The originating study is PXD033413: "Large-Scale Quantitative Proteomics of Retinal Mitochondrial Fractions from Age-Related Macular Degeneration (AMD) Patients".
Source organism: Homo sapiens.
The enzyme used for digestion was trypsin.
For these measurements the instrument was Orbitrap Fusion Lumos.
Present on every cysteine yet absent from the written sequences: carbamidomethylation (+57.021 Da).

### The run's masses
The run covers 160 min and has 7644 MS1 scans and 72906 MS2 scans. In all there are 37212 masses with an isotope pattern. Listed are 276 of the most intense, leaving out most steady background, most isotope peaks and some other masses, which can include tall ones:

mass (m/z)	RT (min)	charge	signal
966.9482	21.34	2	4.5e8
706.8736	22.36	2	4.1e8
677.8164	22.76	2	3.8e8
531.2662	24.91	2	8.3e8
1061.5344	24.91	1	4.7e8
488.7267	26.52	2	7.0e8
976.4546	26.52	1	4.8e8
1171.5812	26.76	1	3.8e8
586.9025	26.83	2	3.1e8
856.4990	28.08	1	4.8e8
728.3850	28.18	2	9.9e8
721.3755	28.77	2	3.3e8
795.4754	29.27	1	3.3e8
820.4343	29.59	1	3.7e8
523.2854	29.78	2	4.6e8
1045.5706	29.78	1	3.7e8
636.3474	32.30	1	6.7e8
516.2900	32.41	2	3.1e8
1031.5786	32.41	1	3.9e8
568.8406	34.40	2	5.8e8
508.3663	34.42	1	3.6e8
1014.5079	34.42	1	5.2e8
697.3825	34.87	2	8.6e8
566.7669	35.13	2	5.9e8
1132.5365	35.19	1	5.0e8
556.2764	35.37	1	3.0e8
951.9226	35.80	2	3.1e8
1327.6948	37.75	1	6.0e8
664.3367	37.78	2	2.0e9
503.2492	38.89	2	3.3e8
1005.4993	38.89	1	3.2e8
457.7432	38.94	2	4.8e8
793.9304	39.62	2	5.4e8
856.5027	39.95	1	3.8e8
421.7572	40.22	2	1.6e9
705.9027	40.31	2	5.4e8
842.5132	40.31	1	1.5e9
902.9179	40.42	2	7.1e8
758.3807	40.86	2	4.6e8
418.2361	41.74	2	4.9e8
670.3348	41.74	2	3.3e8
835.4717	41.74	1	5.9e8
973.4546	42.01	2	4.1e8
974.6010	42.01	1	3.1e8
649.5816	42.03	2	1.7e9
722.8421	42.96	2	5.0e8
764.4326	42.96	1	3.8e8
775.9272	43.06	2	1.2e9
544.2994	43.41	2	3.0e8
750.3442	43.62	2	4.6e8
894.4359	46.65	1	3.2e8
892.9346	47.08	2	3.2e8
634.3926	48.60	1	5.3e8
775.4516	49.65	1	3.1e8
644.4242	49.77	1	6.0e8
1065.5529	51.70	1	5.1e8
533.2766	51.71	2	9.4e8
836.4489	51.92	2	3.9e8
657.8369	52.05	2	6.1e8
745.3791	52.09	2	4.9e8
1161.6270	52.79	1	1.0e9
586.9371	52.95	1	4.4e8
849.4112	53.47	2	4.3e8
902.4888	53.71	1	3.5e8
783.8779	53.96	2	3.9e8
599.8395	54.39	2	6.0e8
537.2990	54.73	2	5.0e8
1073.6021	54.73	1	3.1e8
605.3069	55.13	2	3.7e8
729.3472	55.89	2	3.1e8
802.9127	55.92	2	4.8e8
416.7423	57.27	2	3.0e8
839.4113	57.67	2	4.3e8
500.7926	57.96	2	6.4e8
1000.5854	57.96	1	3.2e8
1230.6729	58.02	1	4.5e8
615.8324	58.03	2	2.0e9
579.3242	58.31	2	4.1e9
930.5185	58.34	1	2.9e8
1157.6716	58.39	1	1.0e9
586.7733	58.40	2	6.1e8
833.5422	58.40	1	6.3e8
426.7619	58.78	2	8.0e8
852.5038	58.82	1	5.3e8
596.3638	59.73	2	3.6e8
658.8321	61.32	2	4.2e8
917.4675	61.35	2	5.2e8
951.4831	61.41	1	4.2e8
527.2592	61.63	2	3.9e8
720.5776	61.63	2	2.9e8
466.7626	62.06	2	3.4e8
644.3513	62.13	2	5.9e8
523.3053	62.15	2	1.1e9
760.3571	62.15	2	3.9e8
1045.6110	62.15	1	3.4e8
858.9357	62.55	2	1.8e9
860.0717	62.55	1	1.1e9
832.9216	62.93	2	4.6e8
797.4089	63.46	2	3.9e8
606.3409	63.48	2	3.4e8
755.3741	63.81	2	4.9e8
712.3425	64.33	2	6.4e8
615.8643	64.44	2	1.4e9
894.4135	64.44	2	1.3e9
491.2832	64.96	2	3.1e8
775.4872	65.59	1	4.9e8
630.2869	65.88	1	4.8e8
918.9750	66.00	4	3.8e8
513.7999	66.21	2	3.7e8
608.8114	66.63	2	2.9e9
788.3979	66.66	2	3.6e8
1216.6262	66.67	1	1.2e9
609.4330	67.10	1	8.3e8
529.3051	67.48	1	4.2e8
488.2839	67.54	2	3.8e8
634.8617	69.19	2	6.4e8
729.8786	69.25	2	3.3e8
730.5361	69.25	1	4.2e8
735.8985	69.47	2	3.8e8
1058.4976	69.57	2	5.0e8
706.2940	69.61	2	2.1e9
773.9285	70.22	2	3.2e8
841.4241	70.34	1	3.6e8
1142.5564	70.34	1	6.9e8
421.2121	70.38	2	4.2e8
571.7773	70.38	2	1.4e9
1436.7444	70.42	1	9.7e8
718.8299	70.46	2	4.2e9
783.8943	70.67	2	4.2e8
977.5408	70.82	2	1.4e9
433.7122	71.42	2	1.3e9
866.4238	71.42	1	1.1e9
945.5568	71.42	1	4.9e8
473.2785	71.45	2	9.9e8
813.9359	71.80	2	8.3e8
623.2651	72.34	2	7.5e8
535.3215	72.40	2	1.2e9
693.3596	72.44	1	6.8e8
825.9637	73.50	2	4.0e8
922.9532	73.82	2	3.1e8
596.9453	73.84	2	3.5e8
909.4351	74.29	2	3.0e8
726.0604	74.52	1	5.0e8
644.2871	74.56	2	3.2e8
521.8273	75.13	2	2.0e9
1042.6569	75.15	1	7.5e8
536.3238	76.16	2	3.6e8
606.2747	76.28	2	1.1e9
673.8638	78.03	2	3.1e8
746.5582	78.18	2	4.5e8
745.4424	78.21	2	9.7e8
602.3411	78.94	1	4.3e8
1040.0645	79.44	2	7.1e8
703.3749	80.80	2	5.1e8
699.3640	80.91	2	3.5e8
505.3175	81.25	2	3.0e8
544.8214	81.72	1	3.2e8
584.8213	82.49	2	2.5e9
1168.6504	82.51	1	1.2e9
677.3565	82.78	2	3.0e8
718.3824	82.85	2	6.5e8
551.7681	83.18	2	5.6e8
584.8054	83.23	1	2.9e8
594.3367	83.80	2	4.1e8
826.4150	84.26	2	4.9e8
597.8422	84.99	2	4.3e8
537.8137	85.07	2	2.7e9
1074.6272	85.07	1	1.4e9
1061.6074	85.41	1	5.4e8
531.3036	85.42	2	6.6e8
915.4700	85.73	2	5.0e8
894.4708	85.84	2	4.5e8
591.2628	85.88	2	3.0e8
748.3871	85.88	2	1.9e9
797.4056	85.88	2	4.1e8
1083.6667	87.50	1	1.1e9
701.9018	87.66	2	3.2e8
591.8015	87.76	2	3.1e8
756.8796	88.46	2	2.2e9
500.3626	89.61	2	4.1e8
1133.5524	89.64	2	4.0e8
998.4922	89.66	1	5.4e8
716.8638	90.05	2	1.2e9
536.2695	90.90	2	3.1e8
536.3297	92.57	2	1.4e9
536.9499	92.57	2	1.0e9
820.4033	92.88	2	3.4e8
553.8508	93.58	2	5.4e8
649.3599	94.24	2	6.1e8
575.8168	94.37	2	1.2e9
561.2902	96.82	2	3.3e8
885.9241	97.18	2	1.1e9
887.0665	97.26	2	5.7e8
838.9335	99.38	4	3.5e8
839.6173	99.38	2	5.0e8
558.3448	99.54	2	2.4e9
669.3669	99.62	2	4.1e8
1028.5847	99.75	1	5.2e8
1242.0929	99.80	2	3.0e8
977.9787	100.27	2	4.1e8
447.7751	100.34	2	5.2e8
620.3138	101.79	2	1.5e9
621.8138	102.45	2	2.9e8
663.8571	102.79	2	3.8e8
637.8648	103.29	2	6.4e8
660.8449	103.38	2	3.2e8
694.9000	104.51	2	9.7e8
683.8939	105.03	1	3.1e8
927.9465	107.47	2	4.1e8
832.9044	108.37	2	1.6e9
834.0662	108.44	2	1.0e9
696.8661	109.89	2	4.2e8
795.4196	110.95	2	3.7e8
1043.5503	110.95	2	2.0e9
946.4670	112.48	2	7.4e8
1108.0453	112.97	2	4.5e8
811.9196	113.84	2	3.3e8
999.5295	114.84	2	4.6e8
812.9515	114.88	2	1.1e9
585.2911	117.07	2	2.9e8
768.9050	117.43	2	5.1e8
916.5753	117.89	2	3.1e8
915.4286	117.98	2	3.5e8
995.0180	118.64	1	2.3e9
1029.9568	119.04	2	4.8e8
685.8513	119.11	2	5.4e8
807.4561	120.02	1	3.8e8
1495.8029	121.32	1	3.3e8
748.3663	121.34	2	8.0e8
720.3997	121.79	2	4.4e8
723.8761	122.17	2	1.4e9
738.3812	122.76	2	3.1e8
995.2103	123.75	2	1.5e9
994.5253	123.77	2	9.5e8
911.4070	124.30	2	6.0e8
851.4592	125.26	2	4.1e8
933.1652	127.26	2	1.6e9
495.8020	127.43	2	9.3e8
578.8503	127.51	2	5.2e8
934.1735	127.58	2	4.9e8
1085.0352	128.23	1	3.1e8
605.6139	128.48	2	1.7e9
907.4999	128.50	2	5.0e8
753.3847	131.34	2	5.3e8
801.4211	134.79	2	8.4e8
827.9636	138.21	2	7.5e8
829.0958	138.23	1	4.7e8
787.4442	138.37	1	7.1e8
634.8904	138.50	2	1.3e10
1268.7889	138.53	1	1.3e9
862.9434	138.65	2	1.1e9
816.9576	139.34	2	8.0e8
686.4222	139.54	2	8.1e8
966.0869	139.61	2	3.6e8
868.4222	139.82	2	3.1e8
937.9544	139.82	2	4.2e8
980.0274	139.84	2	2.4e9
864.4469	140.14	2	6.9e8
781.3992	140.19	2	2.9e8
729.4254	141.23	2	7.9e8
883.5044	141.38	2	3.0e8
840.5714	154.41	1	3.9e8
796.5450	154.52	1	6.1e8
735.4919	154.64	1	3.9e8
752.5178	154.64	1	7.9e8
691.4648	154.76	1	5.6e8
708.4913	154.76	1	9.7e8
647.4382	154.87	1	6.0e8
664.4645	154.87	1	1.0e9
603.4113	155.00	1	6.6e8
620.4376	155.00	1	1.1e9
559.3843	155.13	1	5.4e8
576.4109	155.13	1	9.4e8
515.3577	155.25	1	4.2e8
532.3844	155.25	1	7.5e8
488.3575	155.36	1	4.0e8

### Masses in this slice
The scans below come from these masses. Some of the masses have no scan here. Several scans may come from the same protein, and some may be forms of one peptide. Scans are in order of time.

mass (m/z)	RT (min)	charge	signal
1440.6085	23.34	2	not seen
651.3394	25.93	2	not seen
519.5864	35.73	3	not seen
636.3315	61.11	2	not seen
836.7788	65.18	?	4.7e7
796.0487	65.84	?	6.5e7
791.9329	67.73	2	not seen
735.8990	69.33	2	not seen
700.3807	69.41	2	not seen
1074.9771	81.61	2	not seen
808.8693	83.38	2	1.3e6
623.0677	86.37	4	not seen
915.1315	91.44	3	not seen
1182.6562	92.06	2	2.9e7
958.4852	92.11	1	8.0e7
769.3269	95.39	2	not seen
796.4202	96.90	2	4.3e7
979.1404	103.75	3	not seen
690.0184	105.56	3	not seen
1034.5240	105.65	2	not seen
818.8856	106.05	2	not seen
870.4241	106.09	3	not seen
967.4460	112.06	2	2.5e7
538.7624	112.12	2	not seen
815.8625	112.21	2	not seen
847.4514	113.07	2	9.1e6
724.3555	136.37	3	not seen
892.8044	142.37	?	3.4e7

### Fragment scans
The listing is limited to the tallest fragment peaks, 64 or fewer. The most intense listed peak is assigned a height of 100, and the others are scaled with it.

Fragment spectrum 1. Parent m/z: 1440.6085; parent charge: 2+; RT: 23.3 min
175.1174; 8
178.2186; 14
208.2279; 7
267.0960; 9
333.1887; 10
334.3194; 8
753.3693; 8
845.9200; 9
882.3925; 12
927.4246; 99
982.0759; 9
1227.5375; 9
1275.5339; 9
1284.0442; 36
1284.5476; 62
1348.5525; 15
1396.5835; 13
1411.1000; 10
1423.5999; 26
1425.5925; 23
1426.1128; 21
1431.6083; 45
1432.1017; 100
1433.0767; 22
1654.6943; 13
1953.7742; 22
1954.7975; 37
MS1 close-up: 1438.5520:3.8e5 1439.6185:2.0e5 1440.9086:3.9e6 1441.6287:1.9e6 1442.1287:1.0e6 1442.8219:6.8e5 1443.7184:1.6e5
Assignment: SPEGPREEEAAGGEEESPDSSPHGEASR
Certainty: 0.90
Lower-ranked matches: none in contention
Fragment assignments:
  175.12 y1
  333.19 y3
  753.37 y7
  882.39 b8
  927.42 y9
  1275.53 y25-NH3++
  1284.04 y25++
  1284.55 y25++ iso1
  1348.55 y26++
  1396.58 b14
  1431.61 prec-H2O++
  1432.10 prec-NH3++
  1654.69 b16
  1953.77 b19

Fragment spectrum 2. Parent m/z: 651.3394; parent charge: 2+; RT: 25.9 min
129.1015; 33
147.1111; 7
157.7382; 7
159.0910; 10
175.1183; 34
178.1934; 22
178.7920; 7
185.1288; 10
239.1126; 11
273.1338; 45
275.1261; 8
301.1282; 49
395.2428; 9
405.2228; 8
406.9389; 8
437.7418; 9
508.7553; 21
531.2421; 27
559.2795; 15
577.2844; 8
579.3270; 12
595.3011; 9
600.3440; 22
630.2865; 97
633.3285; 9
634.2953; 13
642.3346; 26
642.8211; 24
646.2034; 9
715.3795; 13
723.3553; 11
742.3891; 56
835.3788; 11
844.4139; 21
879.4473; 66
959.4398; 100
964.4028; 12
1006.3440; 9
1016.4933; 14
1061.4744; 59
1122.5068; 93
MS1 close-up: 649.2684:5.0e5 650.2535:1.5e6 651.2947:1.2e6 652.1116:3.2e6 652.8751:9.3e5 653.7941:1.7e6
Assignment: LATHHYLYQR
Certainty: 0.99
Lower-ranked matches: none in contention
Fragment assignments:
  175.12 y1
  185.13 b2
  405.22 b4-H2O
  508.76 y7++
  559.28 y8++
  579.33 y4
  642.33 prec-H2O++
  642.82 prec-NH3++
  723.36 b6
  742.39 y5
  879.45 y6
  1016.49 y7

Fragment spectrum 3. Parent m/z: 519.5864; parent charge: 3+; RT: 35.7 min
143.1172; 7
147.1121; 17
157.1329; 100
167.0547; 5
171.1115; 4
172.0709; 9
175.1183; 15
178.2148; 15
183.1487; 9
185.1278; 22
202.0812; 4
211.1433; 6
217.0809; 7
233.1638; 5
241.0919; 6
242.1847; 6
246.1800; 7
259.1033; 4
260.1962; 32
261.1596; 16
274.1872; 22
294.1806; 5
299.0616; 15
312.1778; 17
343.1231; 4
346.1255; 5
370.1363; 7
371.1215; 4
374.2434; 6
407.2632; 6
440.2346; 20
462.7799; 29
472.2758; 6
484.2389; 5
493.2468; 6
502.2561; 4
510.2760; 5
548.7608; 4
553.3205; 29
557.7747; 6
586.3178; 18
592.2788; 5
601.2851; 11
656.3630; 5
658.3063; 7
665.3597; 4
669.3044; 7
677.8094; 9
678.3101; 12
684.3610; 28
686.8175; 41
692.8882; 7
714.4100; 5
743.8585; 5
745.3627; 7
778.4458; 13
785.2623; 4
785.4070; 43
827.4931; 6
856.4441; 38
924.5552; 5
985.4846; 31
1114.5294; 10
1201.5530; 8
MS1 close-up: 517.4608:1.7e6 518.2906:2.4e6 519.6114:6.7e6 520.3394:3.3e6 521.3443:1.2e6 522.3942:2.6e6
Assignment: ALGNSEEATMLQHR
Certainty: 0.99
Lower-ranked matches: none in contention
Fragment assignments:
  143.12 int(LG-CO)
  157.13 a2
  171.11 int(LG)
  172.07 int(GN)
  175.12 y1
  185.13 b2
  202.08 int(NS)
  217.08 int(SE)
  241.09 int(GNS-H2O)
  259.10 int(GNS)
  312.18 y2
  346.13 int(SEE)
  440.23 y3
  484.24 y8-H2O++
  493.25 y8++
  548.76 y9-H2O++
  553.32 y4
  557.77 y9++
  592.28 y10-H2O++
  601.29 y10++
  658.31 y11++
  677.81 y12-H2O++
  678.31 y12-NH3++
  684.36 y5
  686.82 y12++
  785.41 y6
  856.44 y7
  985.48 y8
  1114.53 y9
  1201.55 y10

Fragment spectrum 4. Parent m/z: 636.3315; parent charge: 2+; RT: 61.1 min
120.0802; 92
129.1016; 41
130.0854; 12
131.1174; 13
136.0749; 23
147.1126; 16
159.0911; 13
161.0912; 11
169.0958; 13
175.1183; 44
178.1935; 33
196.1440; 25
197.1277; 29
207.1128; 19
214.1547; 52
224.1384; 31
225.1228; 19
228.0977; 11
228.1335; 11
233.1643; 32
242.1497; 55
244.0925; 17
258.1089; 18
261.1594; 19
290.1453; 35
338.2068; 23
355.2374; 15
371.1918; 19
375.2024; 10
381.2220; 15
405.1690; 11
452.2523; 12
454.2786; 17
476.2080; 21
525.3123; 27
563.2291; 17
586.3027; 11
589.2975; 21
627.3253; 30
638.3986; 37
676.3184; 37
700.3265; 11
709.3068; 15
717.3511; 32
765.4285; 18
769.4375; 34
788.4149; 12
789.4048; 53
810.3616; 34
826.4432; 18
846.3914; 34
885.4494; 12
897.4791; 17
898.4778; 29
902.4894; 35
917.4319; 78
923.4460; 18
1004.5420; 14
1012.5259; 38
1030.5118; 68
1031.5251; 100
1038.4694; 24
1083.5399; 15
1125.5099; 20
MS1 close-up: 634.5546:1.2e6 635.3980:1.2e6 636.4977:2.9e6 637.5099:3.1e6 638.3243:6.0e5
Assignment: QLLAEQLADDR
Certainty: 0.99
Lower-ranked matches: none in contention
Fragment assignments:
  175.12 y1
  214.15 a2
  224.14 b2-H2O
  225.12 b2-NH3
  242.15 b2
  290.15 y2
  338.21 b3-NH3
  355.24 b3
  371.19 int(EQL)
  405.17 y3
  476.21 y4
  589.30 y5
  627.33 prec-H2O++
  700.33 y6-NH3
  717.35 y6
  846.39 y7
  917.43 y8
  1030.51 y9
Likely co-fragmented peptide: STGEAFVQFASK (2+), giving y1 147.11, y4 452.25, y7 826.44, y8 897.48, y10 1083.54

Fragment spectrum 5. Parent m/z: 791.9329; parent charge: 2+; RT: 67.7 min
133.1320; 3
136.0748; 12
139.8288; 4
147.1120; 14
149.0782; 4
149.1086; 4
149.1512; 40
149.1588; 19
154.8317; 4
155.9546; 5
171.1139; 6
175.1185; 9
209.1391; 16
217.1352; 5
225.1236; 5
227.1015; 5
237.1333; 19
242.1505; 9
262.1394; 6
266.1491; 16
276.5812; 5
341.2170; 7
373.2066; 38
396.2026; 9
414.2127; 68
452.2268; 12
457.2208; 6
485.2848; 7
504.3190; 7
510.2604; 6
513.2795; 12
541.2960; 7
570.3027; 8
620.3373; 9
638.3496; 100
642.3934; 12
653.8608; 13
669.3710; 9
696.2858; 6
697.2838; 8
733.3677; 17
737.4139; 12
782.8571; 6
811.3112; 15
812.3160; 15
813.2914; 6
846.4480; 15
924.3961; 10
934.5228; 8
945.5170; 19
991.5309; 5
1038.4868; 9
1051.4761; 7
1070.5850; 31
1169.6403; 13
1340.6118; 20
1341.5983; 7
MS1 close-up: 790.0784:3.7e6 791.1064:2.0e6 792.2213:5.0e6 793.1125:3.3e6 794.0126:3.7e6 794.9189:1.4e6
Assignment: YLHVGYIVPPAPEK
Certainty: 0.99
Lower-ranked matches: none in contention
Fragment assignments:
  136.07 imm(Y)
  147.11 y1
  209.14 int(HV-CO)
  227.10 int(PE)
  237.13 int(HV)
  266.15 int(PPA)
  373.21 y3
  396.20 b3-H2O
  414.21 b3
  457.22 int(HVGY)
  485.28 a4
  513.28 b4
  541.30 y5
  570.30 b5
  620.34 y6-H2O
  638.35 y6
  653.86 y12++
  733.37 b6
  737.41 y7
  846.45 b7
  945.52 b8
  1070.59 y10

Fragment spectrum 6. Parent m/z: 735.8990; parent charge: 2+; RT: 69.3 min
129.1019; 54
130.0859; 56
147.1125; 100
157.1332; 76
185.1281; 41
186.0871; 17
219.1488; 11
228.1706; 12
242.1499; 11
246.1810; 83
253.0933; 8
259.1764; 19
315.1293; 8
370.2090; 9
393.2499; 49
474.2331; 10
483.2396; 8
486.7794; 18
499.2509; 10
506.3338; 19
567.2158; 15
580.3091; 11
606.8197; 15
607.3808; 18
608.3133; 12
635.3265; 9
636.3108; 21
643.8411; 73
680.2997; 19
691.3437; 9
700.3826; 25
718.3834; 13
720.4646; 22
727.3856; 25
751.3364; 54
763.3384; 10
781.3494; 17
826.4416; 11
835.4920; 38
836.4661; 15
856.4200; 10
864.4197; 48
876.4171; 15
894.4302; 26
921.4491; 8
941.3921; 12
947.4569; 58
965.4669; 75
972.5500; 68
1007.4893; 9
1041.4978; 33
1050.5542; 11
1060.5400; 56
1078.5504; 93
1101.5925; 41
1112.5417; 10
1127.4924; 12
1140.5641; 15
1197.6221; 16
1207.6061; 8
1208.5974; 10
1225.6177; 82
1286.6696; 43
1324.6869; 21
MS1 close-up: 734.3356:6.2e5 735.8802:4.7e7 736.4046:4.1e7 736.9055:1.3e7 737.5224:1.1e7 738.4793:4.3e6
Assignment: ALGQEHDITLFVK
Certainty: 0.99
Lower-ranked matches: none in contention
Fragment assignments:
  129.10 y1-H2O
  130.09 y1-NH3
  147.11 y1
  157.13 a2
  185.13 b2
  186.09 int(GQ)
  228.17 y2-H2O
  242.15 b3
  246.18 y2
  253.09 int(HD)
  315.13 int(GQE)
  370.21 b4
  393.25 y3
  474.23 b9-H2O++
  483.24 b9++
  486.78 y8++
  499.25 b5
  506.33 y4
  606.82 y10-NH3++
  607.38 y5
  608.31 a6
  635.33 y11-NH3++
  636.31 b6
  643.84 y11++
  700.38 y12++
  720.46 y6
  727.39 prec-NH3++
  751.34 b7
  835.49 y7
  864.42 b8
  947.46 b9-H2O
  965.47 b9
  972.55 y8
  1050.55 a10
  1060.54 b10-H2O
  1078.55 b10
  1101.59 y9
  1197.62 a11
  1207.61 b11-H2O
  1208.60 b11-NH3
  1225.62 b11
  1286.67 y11
  1324.69 b12

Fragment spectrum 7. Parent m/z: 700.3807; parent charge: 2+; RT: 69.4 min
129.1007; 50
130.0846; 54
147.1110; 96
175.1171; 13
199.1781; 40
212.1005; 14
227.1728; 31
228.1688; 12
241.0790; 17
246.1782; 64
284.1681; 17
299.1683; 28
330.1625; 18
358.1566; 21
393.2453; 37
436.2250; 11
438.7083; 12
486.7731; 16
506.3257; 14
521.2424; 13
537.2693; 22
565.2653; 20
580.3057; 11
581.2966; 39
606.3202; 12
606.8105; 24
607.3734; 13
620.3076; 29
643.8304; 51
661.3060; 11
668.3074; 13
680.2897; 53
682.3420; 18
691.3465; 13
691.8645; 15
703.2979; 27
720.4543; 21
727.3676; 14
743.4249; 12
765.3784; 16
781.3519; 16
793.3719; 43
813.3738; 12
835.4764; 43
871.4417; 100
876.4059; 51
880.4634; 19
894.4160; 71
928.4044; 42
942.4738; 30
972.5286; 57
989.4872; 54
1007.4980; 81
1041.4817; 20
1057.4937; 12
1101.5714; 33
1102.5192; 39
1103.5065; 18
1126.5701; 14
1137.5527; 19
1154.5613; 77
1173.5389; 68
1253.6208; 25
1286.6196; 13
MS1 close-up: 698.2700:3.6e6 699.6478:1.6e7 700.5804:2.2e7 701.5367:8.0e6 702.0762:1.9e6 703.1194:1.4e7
Against scan 6, the neutral mass is about 71.04 Da lighter. Shared peaks include scan 6's y4, y5, y6, y7, y8, y8++, y9 and y11++. Moved by the same mass: scan 6's b4 to 299.17 (b3 here), b6 to 565.27 (b5 here), b7 to 680.29 (b6 here), b8 to 793.37 (b7 here), b9 to 894.42 (b8 here).
Assignment: LGQEHDITLFVK
Certainty: 0.99
Lower-ranked matches: none in contention
Fragment assignments:
  129.10 y1-H2O
  130.08 y1-NH3
  147.11 y1
  228.17 y2-H2O
  246.18 y2
  299.17 b3
  330.16 int(DIT)
  393.25 y3
  438.71 b8-H2O++
  486.77 y8++
  506.33 y4
  537.27 a5
  565.27 b5
  606.32 y10-H2O++
  606.81 y10-NH3++
  607.37 y5
  643.83 y11++
  680.29 b6
  691.86 prec-NH3++
  720.45 y6
  765.38 a7
  793.37 b7
  835.48 y7
  876.41 b8-H2O
  894.42 b8
  972.53 y8
  989.49 b9-H2O
  1007.50 b9
  1101.57 y9
  1126.57 a10
  1137.55 b10-NH3
  1154.56 b10
  1253.62 b11

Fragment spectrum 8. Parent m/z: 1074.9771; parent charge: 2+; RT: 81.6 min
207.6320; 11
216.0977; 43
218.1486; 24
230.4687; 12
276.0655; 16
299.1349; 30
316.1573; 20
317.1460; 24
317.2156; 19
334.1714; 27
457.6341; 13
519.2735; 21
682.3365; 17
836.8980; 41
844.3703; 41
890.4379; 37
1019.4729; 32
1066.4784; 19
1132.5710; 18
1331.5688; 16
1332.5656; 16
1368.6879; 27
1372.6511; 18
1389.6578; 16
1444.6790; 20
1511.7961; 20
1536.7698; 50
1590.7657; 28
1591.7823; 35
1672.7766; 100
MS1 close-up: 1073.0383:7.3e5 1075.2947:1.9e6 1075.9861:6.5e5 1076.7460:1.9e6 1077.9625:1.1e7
Assignment: TNTCPADQEIEHAYSDVAK
Certainty: 0.99
Lower-ranked matches: none in contention
Fragment assignments:
  216.10 b2
  218.15 y2
  299.13 b3-H2O
  317.15 b3
  317.22 y3
  519.27 y5
  682.34 y6
  836.90 y15++
  890.44 y8
  1019.47 y9
  1066.48 prec-NH3++
  1132.57 y10
  1372.65 y12-NH3
  1389.66 y12
  1672.78 y15

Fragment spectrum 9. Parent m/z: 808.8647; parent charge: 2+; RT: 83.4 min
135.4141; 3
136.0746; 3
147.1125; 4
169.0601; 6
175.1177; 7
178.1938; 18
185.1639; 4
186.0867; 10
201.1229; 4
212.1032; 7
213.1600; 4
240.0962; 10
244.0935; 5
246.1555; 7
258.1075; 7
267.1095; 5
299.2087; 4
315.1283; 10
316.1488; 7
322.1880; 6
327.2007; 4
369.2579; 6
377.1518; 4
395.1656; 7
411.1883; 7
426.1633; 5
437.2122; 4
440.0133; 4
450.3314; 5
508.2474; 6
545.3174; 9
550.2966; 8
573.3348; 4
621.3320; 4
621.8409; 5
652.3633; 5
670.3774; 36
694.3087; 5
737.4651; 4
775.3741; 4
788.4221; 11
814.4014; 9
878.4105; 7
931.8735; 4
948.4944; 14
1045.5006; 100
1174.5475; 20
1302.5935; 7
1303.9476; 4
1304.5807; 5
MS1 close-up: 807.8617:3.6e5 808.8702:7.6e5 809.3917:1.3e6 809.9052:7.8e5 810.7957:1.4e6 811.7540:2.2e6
Assignment: ANEQEPCGWWLAR
Certainty: 0.99
Lower-ranked matches: none in contention
Fragment assignments:
  169.06 b2-NH3
  175.12 y1
  186.09 b2
  240.10 int(EQ-H2O)
  244.09 int(NE)
  246.16 y2
  258.11 int(EQ)
  315.13 b3
  426.16 b4-NH3
  545.32 y4
  788.42 y6
  1045.50 y8
  1174.55 y9
  1302.59 y10
Likely co-fragmented peptide: HEQILVLDPPTDLK (2+), giving y1 147.11, b2 267.11, b3 395.17, b4 508.25, b5 621.33, y6 670.38

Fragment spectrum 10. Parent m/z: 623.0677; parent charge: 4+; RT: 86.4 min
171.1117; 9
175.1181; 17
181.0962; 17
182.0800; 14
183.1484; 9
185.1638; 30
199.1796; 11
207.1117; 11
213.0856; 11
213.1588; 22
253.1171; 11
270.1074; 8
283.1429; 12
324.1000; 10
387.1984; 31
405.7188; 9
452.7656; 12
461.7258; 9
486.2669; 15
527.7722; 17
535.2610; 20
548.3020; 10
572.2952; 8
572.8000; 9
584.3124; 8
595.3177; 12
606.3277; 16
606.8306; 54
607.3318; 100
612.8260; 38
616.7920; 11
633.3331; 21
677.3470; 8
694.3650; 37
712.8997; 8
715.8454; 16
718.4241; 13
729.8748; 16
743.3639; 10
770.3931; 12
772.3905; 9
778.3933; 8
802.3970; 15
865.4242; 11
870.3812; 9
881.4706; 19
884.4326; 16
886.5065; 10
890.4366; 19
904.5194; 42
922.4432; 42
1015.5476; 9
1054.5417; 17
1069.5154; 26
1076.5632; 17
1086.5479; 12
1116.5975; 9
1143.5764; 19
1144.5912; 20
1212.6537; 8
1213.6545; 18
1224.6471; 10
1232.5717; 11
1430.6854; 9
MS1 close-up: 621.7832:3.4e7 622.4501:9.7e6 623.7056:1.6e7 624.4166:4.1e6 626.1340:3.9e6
Assignment: GPLLHISPAEELYFGSTESGEKK
Certainty: 0.99
Lower-ranked matches: none in contention
Fragment assignments:
  461.73 y9++
  535.26 y10++
  548.30 y5
  572.80 b11++
  616.79 y11++
  677.35 y6
  718.42 b7
  778.39 y7
  865.42 y8
  886.51 b9
  922.44 y9
  1015.55 b10
  1069.52 y10
  1116.60 a11
  1144.59 b11
  1232.57 y11
Likely co-fragmented peptide: VIIISAEGPVFSSGHDLK (3+), giving b2 213.16, y7 743.36, y8 890.44, y10 1086.55, y11 1143.58, y14 1430.69

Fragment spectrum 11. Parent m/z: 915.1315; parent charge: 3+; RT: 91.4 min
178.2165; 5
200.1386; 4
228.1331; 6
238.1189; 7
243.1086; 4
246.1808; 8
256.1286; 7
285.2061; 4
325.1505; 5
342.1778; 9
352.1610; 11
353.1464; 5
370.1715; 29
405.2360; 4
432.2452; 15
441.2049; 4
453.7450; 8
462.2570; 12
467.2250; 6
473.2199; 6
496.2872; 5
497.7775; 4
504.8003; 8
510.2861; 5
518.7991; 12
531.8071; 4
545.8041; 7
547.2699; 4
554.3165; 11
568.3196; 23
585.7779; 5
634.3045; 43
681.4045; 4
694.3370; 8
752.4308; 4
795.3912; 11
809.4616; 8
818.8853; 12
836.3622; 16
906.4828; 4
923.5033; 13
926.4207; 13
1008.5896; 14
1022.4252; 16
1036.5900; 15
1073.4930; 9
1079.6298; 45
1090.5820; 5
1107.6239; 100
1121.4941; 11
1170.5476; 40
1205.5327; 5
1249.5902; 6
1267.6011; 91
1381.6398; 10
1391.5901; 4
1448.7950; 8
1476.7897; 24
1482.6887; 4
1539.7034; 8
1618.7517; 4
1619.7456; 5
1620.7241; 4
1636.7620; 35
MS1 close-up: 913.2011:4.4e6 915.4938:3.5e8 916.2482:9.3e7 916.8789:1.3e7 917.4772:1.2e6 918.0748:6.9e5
Assignment: RKPADLQNLAPGTNPPFMTFDGEVK
Certainty: 0.99
Lower-ranked matches: none in contention
Fragment assignments:
  200.14 int(NL-CO)
  228.13 int(NL)
  238.12 int(PGT-H2O)
  243.11 int(QN)
  246.18 y2
  256.13 int(PGT)
  285.21 b2
  342.18 int(PPF)
  370.17 int(PGTN)
  405.24 b7++
  432.25 y4
  453.75 b8-NH3++
  462.26 b8++
  467.23 int(PGTNP)
  473.22 int(PPFM)
  510.29 b9-NH3++
  518.80 b9++
  545.80 b10-NH3++
  547.27 y5
  554.32 b10++
  568.32 b5
  585.78 y10++
  634.30 y11++
  681.40 b6
  694.34 y6
  795.39 y7
  809.46 b7
  818.89 y15++
  906.48 b8-NH3
  923.50 b8
  926.42 y8
  1008.59 a9
  1036.59 b9
  1073.49 y9
  1079.63 a10
  1107.62 b10
  1170.55 y10
  1267.60 y11
  1381.64 y12
  1448.80 a14
  1476.79 b14
  1482.69 y13
  1539.70 y14
  1618.75 y15-H2O
  1619.75 y15-NH3
  1636.76 y15

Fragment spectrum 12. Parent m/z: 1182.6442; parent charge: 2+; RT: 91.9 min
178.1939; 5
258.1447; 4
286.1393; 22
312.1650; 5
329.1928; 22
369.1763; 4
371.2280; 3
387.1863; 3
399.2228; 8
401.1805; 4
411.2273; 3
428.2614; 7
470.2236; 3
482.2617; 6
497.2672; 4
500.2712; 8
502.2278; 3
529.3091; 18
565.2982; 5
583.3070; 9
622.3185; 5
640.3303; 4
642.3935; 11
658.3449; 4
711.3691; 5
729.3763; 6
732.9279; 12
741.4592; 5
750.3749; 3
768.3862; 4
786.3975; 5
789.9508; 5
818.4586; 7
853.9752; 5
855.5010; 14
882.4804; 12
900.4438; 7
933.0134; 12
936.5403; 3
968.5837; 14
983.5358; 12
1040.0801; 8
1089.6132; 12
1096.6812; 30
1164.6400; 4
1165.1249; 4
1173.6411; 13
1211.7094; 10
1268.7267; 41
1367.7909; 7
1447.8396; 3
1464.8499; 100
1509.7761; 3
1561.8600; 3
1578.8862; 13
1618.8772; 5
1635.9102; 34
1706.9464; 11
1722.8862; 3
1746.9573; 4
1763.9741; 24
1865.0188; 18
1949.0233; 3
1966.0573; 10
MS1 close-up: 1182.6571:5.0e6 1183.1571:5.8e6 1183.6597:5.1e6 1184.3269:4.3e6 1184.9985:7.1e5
Assignment: ADVLTTGAGNPVGDKLNVITVGPR
Certainty: 0.99
Lower-ranked matches: none in contention
Fragment assignments:
  258.14 a3
  286.14 b3
  312.17 y3-NH3
  329.19 y3
  369.18 int(PVGD)
  371.23 a4
  399.22 b4
  428.26 y4
  482.26 b5-H2O
  497.27 int(PVGDK)
  500.27 b5
  529.31 y5
  583.31 b6-H2O
  640.33 b7-H2O
  642.39 y6
  658.34 b7
  711.37 b8-H2O
  729.38 b8
  732.93 y14++
  741.46 y7
  768.39 b9-H2O
  786.40 b9
  789.95 y15++
  818.46 y16++
  853.98 y17++
  855.50 y8
  882.48 y18++
  900.44 b10
  933.01 y19++
  968.58 y9
  983.54 y20++
  1040.08 y21++
  1089.61 y22++
  1096.68 y10
  1173.64 prec-H2O++
  1211.71 y11
  1268.73 y12
  1367.79 y13
  1447.84 y14-NH3
  1464.85 y14
  1509.78 b16
  1561.86 y15-NH3
  1578.89 y15
  1618.88 y16-NH3
  1635.91 y16
  1706.95 y17
  1722.89 b18
  1746.96 y18-NH3
  1763.97 y18
  1865.02 y19
  1949.02 y20-NH3
  1966.06 y20

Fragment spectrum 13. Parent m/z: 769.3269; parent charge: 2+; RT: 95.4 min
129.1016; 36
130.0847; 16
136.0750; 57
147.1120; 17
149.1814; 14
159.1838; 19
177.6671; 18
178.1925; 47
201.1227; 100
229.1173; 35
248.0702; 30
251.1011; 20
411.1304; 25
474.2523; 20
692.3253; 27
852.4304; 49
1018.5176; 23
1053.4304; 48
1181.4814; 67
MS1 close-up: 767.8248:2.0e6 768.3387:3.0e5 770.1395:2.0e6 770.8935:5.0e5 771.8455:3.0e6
Assignment: DLQGAMDDLDADMK
Certainty: 0.90
Lower-ranked matches: none in contention
Fragment assignments:
  129.10 y1-H2O
  130.08 y1-NH3
  147.11 y1
  201.12 a2
  229.12 b2
  692.33 y6
  1181.48 y11

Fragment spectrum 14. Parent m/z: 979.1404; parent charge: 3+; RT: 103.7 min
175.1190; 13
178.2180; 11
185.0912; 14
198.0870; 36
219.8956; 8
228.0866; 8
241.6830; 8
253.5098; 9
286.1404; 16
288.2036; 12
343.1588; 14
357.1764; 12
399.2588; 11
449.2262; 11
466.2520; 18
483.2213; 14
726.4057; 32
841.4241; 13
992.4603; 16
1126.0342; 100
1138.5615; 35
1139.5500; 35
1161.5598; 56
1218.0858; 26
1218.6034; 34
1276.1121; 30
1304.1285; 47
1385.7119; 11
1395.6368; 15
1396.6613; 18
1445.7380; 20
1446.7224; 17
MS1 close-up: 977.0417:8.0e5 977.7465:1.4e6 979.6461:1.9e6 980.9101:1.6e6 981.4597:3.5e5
Assignment: GSALGDLAPSRPPSFSPCPAEDLFPGHR
Certainty: 0.90
Lower-ranked matches: none in contention
Fragment assignments:
  175.12 y1
  185.09 int(PS)
  198.09 b3-H2O
  286.14 int(LGD)
  357.18 int(ALGD)
  449.23 y4-NH3
  466.25 y4
  483.22 b6-H2O
  726.41 y6
  841.42 y7
  1126.03 y20++
  1138.56 y10
  1161.56 y21++
  1218.09 y22++
  1304.13 y24++
  1395.64 y12

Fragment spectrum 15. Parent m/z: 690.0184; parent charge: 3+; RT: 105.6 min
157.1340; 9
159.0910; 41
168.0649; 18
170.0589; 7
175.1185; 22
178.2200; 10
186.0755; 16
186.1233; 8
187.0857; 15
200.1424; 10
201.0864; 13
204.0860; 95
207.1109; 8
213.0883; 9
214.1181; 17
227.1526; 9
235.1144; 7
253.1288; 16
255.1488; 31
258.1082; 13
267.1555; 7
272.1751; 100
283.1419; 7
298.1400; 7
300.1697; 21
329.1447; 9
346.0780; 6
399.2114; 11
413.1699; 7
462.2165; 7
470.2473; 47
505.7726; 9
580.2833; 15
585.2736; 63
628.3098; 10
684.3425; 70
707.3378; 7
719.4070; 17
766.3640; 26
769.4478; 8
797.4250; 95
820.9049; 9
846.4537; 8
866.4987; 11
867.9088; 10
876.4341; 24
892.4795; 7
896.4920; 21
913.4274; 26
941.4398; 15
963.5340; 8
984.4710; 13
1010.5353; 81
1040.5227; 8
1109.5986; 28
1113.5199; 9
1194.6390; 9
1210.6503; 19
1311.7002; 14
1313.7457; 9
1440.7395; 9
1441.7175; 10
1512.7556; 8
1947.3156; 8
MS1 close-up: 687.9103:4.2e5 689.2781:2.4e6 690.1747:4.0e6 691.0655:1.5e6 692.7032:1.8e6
Assignment: WIQEAETTVNVLVDASHR
Certainty: 0.99
Lower-ranked matches: none in contention
Fragment assignments:
  159.09 imm(W)
  175.12 y1
  186.12 int(VN-CO)
  201.09 int(EA)
  214.12 int(VN)
  258.11 int(QE)
  272.18 a2
  300.17 b2
  329.14 int(QEA)
  399.21 y3
  470.25 y4
  505.77 y9++
  585.27 y5
  628.31 b5
  684.34 y6
  797.43 y7
  876.43 y16-NH3++
  896.49 y8
  941.44 b8-H2O
  1010.54 y9
  1109.60 y10
  1210.65 y11
  1311.70 y12
  1440.74 y13

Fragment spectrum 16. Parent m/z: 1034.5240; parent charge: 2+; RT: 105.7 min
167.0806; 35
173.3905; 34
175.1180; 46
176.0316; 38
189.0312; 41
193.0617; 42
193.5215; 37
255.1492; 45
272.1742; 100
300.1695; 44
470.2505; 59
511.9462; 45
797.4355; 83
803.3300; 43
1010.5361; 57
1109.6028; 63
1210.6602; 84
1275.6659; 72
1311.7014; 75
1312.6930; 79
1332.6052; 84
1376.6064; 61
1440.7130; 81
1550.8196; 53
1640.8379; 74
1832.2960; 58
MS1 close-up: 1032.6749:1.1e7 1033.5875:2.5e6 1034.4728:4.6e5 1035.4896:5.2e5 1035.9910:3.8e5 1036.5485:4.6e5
Same neutral mass as scan 15, in a different charge state and at about the same time. The peaks in common include that scan's b2, y1, y4, y7, y9, y10, y11 and y12.
Assignment: WIQEAETTVNVLVDASHR
Certainty: 0.99
Lower-ranked matches: none in contention
Fragment assignments:
  175.12 y1
  272.17 a2
  300.17 b2
  470.25 y4
  797.44 y7
  1010.54 y9
  1109.60 y10
  1210.66 y11
  1311.70 y12
  1640.84 y15

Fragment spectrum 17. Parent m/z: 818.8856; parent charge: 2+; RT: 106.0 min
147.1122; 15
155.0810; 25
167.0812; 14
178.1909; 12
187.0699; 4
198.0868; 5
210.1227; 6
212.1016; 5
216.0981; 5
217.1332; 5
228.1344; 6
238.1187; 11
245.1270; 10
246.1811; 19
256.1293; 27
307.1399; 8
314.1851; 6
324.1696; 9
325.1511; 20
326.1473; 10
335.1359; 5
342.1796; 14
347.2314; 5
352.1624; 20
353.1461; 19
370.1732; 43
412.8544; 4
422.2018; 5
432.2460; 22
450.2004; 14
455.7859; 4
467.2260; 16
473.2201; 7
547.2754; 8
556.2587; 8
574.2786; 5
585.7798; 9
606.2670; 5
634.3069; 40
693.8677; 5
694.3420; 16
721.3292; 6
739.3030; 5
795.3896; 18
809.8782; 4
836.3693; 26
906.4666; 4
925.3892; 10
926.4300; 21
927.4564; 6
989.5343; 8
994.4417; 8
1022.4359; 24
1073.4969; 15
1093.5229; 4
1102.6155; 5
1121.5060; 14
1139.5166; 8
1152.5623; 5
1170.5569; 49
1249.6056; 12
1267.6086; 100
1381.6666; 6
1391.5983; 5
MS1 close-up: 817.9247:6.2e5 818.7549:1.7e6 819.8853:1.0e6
Against scan 11, this peptide measures about 1106.62 Da lighter. Recurring here: scan 11's y6, y7, y8, y9, y10, y10++, y11 and y11++. Shifted by that mass: that scan's b14 to 370.17 (b4 here).
Assignment: PGTNPPFMTFDGEVK
Certainty: 0.99
Lower-ranked matches: none in contention
Fragment assignments:
  147.11 y1
  155.08 b2
  187.07 int(GE)
  198.09 int(TN-H2O)
  212.10 int(NP)
  216.10 int(TN)
  217.13 int(PF-CO)
  228.13 a3
  238.12 b3-H2O
  245.13 int(PF)
  246.18 y2
  256.13 b3
  342.18 a4
  352.16 b4-H2O
  353.15 b4-NH3
  370.17 b4
  432.25 y4
  450.20 b5-NH3
  467.23 b5
  473.22 int(PPFM)
  547.28 y5
  585.78 y10++
  634.31 y11++
  694.34 y6
  795.39 y7
  809.88 prec-H2O++
  926.43 y8
  1073.50 y9
  1170.56 y10
  1249.61 y11-H2O
  1267.61 y11
  1391.60 b13

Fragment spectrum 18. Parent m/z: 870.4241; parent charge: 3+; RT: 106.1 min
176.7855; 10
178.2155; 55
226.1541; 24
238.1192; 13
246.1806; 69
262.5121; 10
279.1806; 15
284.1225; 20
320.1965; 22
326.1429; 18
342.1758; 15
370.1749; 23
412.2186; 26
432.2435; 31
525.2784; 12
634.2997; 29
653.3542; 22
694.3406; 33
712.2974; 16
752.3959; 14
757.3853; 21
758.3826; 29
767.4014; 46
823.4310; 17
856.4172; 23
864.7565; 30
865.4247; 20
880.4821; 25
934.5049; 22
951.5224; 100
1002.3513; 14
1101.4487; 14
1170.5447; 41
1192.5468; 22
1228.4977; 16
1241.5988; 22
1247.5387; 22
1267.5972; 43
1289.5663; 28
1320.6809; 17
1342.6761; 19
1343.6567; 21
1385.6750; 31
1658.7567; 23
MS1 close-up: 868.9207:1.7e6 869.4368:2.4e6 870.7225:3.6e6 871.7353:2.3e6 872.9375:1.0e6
Assignment: no reliable match

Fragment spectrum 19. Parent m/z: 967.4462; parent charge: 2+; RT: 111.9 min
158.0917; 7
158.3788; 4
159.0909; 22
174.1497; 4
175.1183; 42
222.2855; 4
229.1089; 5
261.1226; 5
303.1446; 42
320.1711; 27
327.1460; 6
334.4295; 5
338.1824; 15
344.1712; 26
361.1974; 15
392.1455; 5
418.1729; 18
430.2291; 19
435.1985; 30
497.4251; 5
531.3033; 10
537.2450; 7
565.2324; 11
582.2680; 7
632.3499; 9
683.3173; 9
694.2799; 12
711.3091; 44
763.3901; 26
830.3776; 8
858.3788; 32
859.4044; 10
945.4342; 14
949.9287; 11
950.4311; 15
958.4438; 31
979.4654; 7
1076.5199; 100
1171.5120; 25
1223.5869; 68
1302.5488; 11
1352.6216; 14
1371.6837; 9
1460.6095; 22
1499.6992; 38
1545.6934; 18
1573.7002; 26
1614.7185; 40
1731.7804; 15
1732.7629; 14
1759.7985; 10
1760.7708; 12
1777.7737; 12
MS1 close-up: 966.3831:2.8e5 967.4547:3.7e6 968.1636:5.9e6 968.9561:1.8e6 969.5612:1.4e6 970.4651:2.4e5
Assignment: YRDFEFPSEMTGIWR
Certainty: 0.99
Lower-ranked matches: none in contention
Fragment assignments:
  158.09 y1-NH3
  159.09 imm(W)
  175.12 y1
  303.14 b2-NH3
  320.17 b2
  344.17 y2-NH3
  361.20 y2
  392.15 int(DFE)
  418.17 b3-NH3
  435.20 b3
  531.30 y4
  582.27 b4
  632.35 y5
  683.32 a5
  694.28 b5-NH3
  711.31 b5
  763.39 y6
  830.38 a6
  858.38 b6
  958.44 prec-H2O++
  979.47 y8
  1076.52 y9
  1171.51 b9
  1223.59 y10
  1302.55 b10
  1352.62 y11
  1460.61 b12
  1499.70 y12
  1545.69 a13
  1573.70 b13
  1614.72 y13

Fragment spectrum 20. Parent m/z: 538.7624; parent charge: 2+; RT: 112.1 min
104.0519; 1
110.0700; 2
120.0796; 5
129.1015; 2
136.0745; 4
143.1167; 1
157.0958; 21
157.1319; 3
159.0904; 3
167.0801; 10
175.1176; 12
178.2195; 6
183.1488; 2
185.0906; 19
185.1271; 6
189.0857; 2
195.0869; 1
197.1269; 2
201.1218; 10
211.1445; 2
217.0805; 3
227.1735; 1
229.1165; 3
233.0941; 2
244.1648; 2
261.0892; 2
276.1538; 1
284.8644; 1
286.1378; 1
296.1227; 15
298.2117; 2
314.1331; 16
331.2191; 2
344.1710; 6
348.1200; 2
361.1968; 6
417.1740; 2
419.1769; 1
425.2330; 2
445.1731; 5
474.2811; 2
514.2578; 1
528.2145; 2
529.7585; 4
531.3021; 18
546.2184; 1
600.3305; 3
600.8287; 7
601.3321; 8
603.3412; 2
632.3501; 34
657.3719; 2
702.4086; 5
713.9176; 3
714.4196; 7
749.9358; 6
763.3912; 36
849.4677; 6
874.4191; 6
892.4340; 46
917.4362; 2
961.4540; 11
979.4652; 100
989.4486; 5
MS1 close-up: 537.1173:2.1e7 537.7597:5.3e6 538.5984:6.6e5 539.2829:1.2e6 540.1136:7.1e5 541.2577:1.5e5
Relative to scan 19, this peptide measures about 857.37 Da lighter. The peaks in common include that scan's y1, y2, y4, y5, y6 and y8. Moved by the same mass: scan 19's b10 to 445.17 (b4 here).
Assignment: PSEMTGIWR
Certainty: 0.99
Lower-ranked matches: none in contention
Fragment assignments:
  104.05 imm(M)
  157.10 a2
  159.09 imm(W)
  167.08 b2-H2O
  175.12 y1
  185.09 b2
  189.09 int(SE-CO)
  217.08 int(SE)
  233.09 int(MT)
  261.09 int(EM)
  286.14 a3
  296.12 b3-H2O
  314.13 b3
  344.17 y2-NH3
  348.12 int(SEM)
  361.20 y2
  445.17 b4
  474.28 y3
  528.21 b5-H2O
  529.76 prec-H2O++
  531.30 y4
  546.22 b5
  632.35 y5
  763.39 y6
  874.42 y7-H2O
  892.43 y7
  961.45 y8-H2O
  979.47 y8

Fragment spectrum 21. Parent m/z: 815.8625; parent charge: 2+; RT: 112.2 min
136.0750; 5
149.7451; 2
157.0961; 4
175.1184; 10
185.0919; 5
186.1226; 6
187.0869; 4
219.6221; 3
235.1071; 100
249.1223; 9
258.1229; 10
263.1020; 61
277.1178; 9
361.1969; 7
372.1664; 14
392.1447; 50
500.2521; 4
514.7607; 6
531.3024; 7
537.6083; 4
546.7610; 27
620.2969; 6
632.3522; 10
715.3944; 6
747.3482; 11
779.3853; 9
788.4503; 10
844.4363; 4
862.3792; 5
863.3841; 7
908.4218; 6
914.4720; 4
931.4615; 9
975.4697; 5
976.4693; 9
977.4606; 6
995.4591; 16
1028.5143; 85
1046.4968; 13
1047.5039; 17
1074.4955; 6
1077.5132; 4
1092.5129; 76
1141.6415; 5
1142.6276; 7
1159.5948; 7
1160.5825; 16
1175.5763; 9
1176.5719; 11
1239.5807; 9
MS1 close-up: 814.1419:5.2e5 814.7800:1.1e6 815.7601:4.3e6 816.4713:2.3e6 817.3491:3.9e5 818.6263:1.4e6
Relative to scan 19, the neutral mass is about 303.17 Da lighter. The peaks in common include that scan's y1, y2, y4 and y5.
Assignment: DFEFPSEM(+15.99)TGIWR
Certainty: 0.99
Lower-ranked matches: none in contention
Fragment assignments:
  157.10 int(PS-CO)
  175.12 y1
  185.09 int(PS)
  235.11 a2
  249.12 int(FE-CO)
  263.10 b2
  277.12 int(FE)
  361.20 y2
  392.14 b3
  514.76 y9-CH4SO++
  531.30 y4
  546.76 y9++
  620.30 y10++
  632.35 y5
  779.39 y6
  908.42 y7
  931.46 y8-CH4SO
  995.46 y8
  1028.51 y9-CH4SO
  1074.50 y9-H2O
  1092.51 y9
  1175.58 y10-CH4SO
  1176.57 y10-CH4SO iso1
  1239.58 y10
Likely co-fragmented peptide: AWNVLALDGSNWQR (2+), giving b2 258.12, b3 372.17, y6 747.35, y7 862.38, y9 1046.50

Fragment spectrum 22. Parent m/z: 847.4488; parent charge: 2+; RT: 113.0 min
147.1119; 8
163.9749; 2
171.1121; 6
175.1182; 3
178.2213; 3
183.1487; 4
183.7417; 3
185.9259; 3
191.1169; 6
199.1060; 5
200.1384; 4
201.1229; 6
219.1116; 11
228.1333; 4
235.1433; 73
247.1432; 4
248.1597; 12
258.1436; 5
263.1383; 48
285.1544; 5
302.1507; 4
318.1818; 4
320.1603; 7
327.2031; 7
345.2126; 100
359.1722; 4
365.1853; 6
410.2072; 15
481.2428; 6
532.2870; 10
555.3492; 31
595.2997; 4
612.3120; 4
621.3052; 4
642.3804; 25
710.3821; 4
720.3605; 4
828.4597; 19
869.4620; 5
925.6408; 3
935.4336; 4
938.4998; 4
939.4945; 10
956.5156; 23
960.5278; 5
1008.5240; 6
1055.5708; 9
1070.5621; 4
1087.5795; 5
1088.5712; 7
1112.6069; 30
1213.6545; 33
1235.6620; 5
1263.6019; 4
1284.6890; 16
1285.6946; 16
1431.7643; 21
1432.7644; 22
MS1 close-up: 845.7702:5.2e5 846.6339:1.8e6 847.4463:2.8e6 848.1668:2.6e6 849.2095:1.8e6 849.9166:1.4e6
Assignment: YVFATGVQWSPIPTK
Certainty: 0.99
Lower-ranked matches: none in contention
Fragment assignments:
  147.11 y1
  171.11 int(PT-CO)
  191.12 int(FA-CO)
  199.11 int(PT)
  200.14 int(VQ-CO)
  219.11 int(FA)
  228.13 int(VQ)
  235.14 a2
  247.14 int(VF)
  248.16 y2
  258.14 int(TGV)
  263.14 b2
  285.15 int(GVQ)
  302.15 int(FAT-H2O)
  318.18 int(VFA)
  320.16 int(FAT)
  327.20 y3-H2O
  345.21 y3
  410.21 b3
  481.24 b4
  555.35 y5
  621.31 b6-H2O
  642.38 y6
  828.46 y7
  938.50 y8-H2O
  939.49 y8-NH3
  956.52 y8
  1112.61 y10
  1213.65 y11
  1284.69 y12
  1285.69 y12 iso1
  1431.76 y13
  1432.76 y13 iso1

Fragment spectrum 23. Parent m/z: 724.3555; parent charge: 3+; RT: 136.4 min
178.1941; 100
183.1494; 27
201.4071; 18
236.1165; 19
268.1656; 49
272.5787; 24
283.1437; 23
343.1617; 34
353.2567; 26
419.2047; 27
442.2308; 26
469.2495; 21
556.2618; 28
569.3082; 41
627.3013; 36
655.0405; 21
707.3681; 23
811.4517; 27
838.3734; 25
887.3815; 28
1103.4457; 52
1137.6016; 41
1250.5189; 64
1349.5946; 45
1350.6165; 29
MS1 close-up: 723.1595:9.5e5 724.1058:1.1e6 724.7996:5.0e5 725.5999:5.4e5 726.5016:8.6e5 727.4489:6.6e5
Assignment: GPLLVQDVVFTDEMAHFD(-18.01)R
Certainty: 0.40
Lower-ranked matches: none in contention
Fragment assignments:
  268.17 b3
  343.16 int(VQD)
  419.20 y3
  442.23 int(VQDV)
  556.26 y4
  627.30 y5
  887.38 y7
  1103.45 y9
  1250.52 y10
  1349.59 y11

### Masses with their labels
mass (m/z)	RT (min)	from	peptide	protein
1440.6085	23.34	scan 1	SPEGPREEEAAGGEEESPDSSPHGEASR	CLIC6
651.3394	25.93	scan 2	LATHHYLYQR	CNNM3
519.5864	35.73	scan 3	ALGNSEEATMLQHR	UTRN
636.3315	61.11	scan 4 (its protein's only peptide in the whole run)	QLLAEQLADDR	STX16 (rests on one peptide)
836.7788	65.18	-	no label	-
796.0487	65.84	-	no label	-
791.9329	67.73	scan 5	YLHVGYIVPPAPEK	SNX2
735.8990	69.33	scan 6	ALGQEHDITLFVK	CLIC6
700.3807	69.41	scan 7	LGQEHDITLFVK	CLIC6
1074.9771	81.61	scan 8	TNTCPADQEIEHAYSDVAK	CLIC6
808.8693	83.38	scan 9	ANEQEPCGWWLAR	FXR2
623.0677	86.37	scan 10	GPLLHISPAEELYFGSTESGEKK	MOSPD2
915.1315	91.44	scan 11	RKPADLQNLAPGTNPPFMTFDGEVK	CLIC6
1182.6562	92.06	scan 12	ADVLTTGAGNPVGDKLNVITVGPR	CAT
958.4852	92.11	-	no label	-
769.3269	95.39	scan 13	DLQGAMDDLDADMK	UTRN
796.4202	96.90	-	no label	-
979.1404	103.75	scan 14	GSALGDLAPSRPPSFSPCPAEDLFPGHR	LRCH4
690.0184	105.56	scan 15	WIQEAETTVNVLVDASHR	UTRN
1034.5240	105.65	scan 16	WIQEAETTVNVLVDASHR	UTRN
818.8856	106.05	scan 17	PGTNPPFMTFDGEVK	CLIC6
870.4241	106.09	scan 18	no label	-
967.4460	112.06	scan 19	YRDFEFPSEMTGIWR	CLIC6
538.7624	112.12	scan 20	PSEMTGIWR	CLIC6
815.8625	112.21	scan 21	DFEFPSEM(+15.99)TGIWR	CLIC6
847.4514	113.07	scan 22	YVFATGVQWSPIPTK	BCO1
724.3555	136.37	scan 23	GPLLVQDVVFTDEMAHFD(-18.01)R (only a guess)	CAT, if the peptide is right
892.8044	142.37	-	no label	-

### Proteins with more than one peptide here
- Scans 1, 6, 7, 8, 11, 17, 19, 20 and 21: 9 peptides of Chloride intracellular channel protein 6 (CLIC6, Q96NY7). These scans cover residues 377-404, 446-458, 513-537, 657-671 and 683-701 of its 704 residues.
- Scans 3, 13, 15 and 16: 3 peptides of Utrophin (UTRN, P46939). These scans cover residues 2458-2475, 2519-2532 and 2695-2708 of its 3433 residues.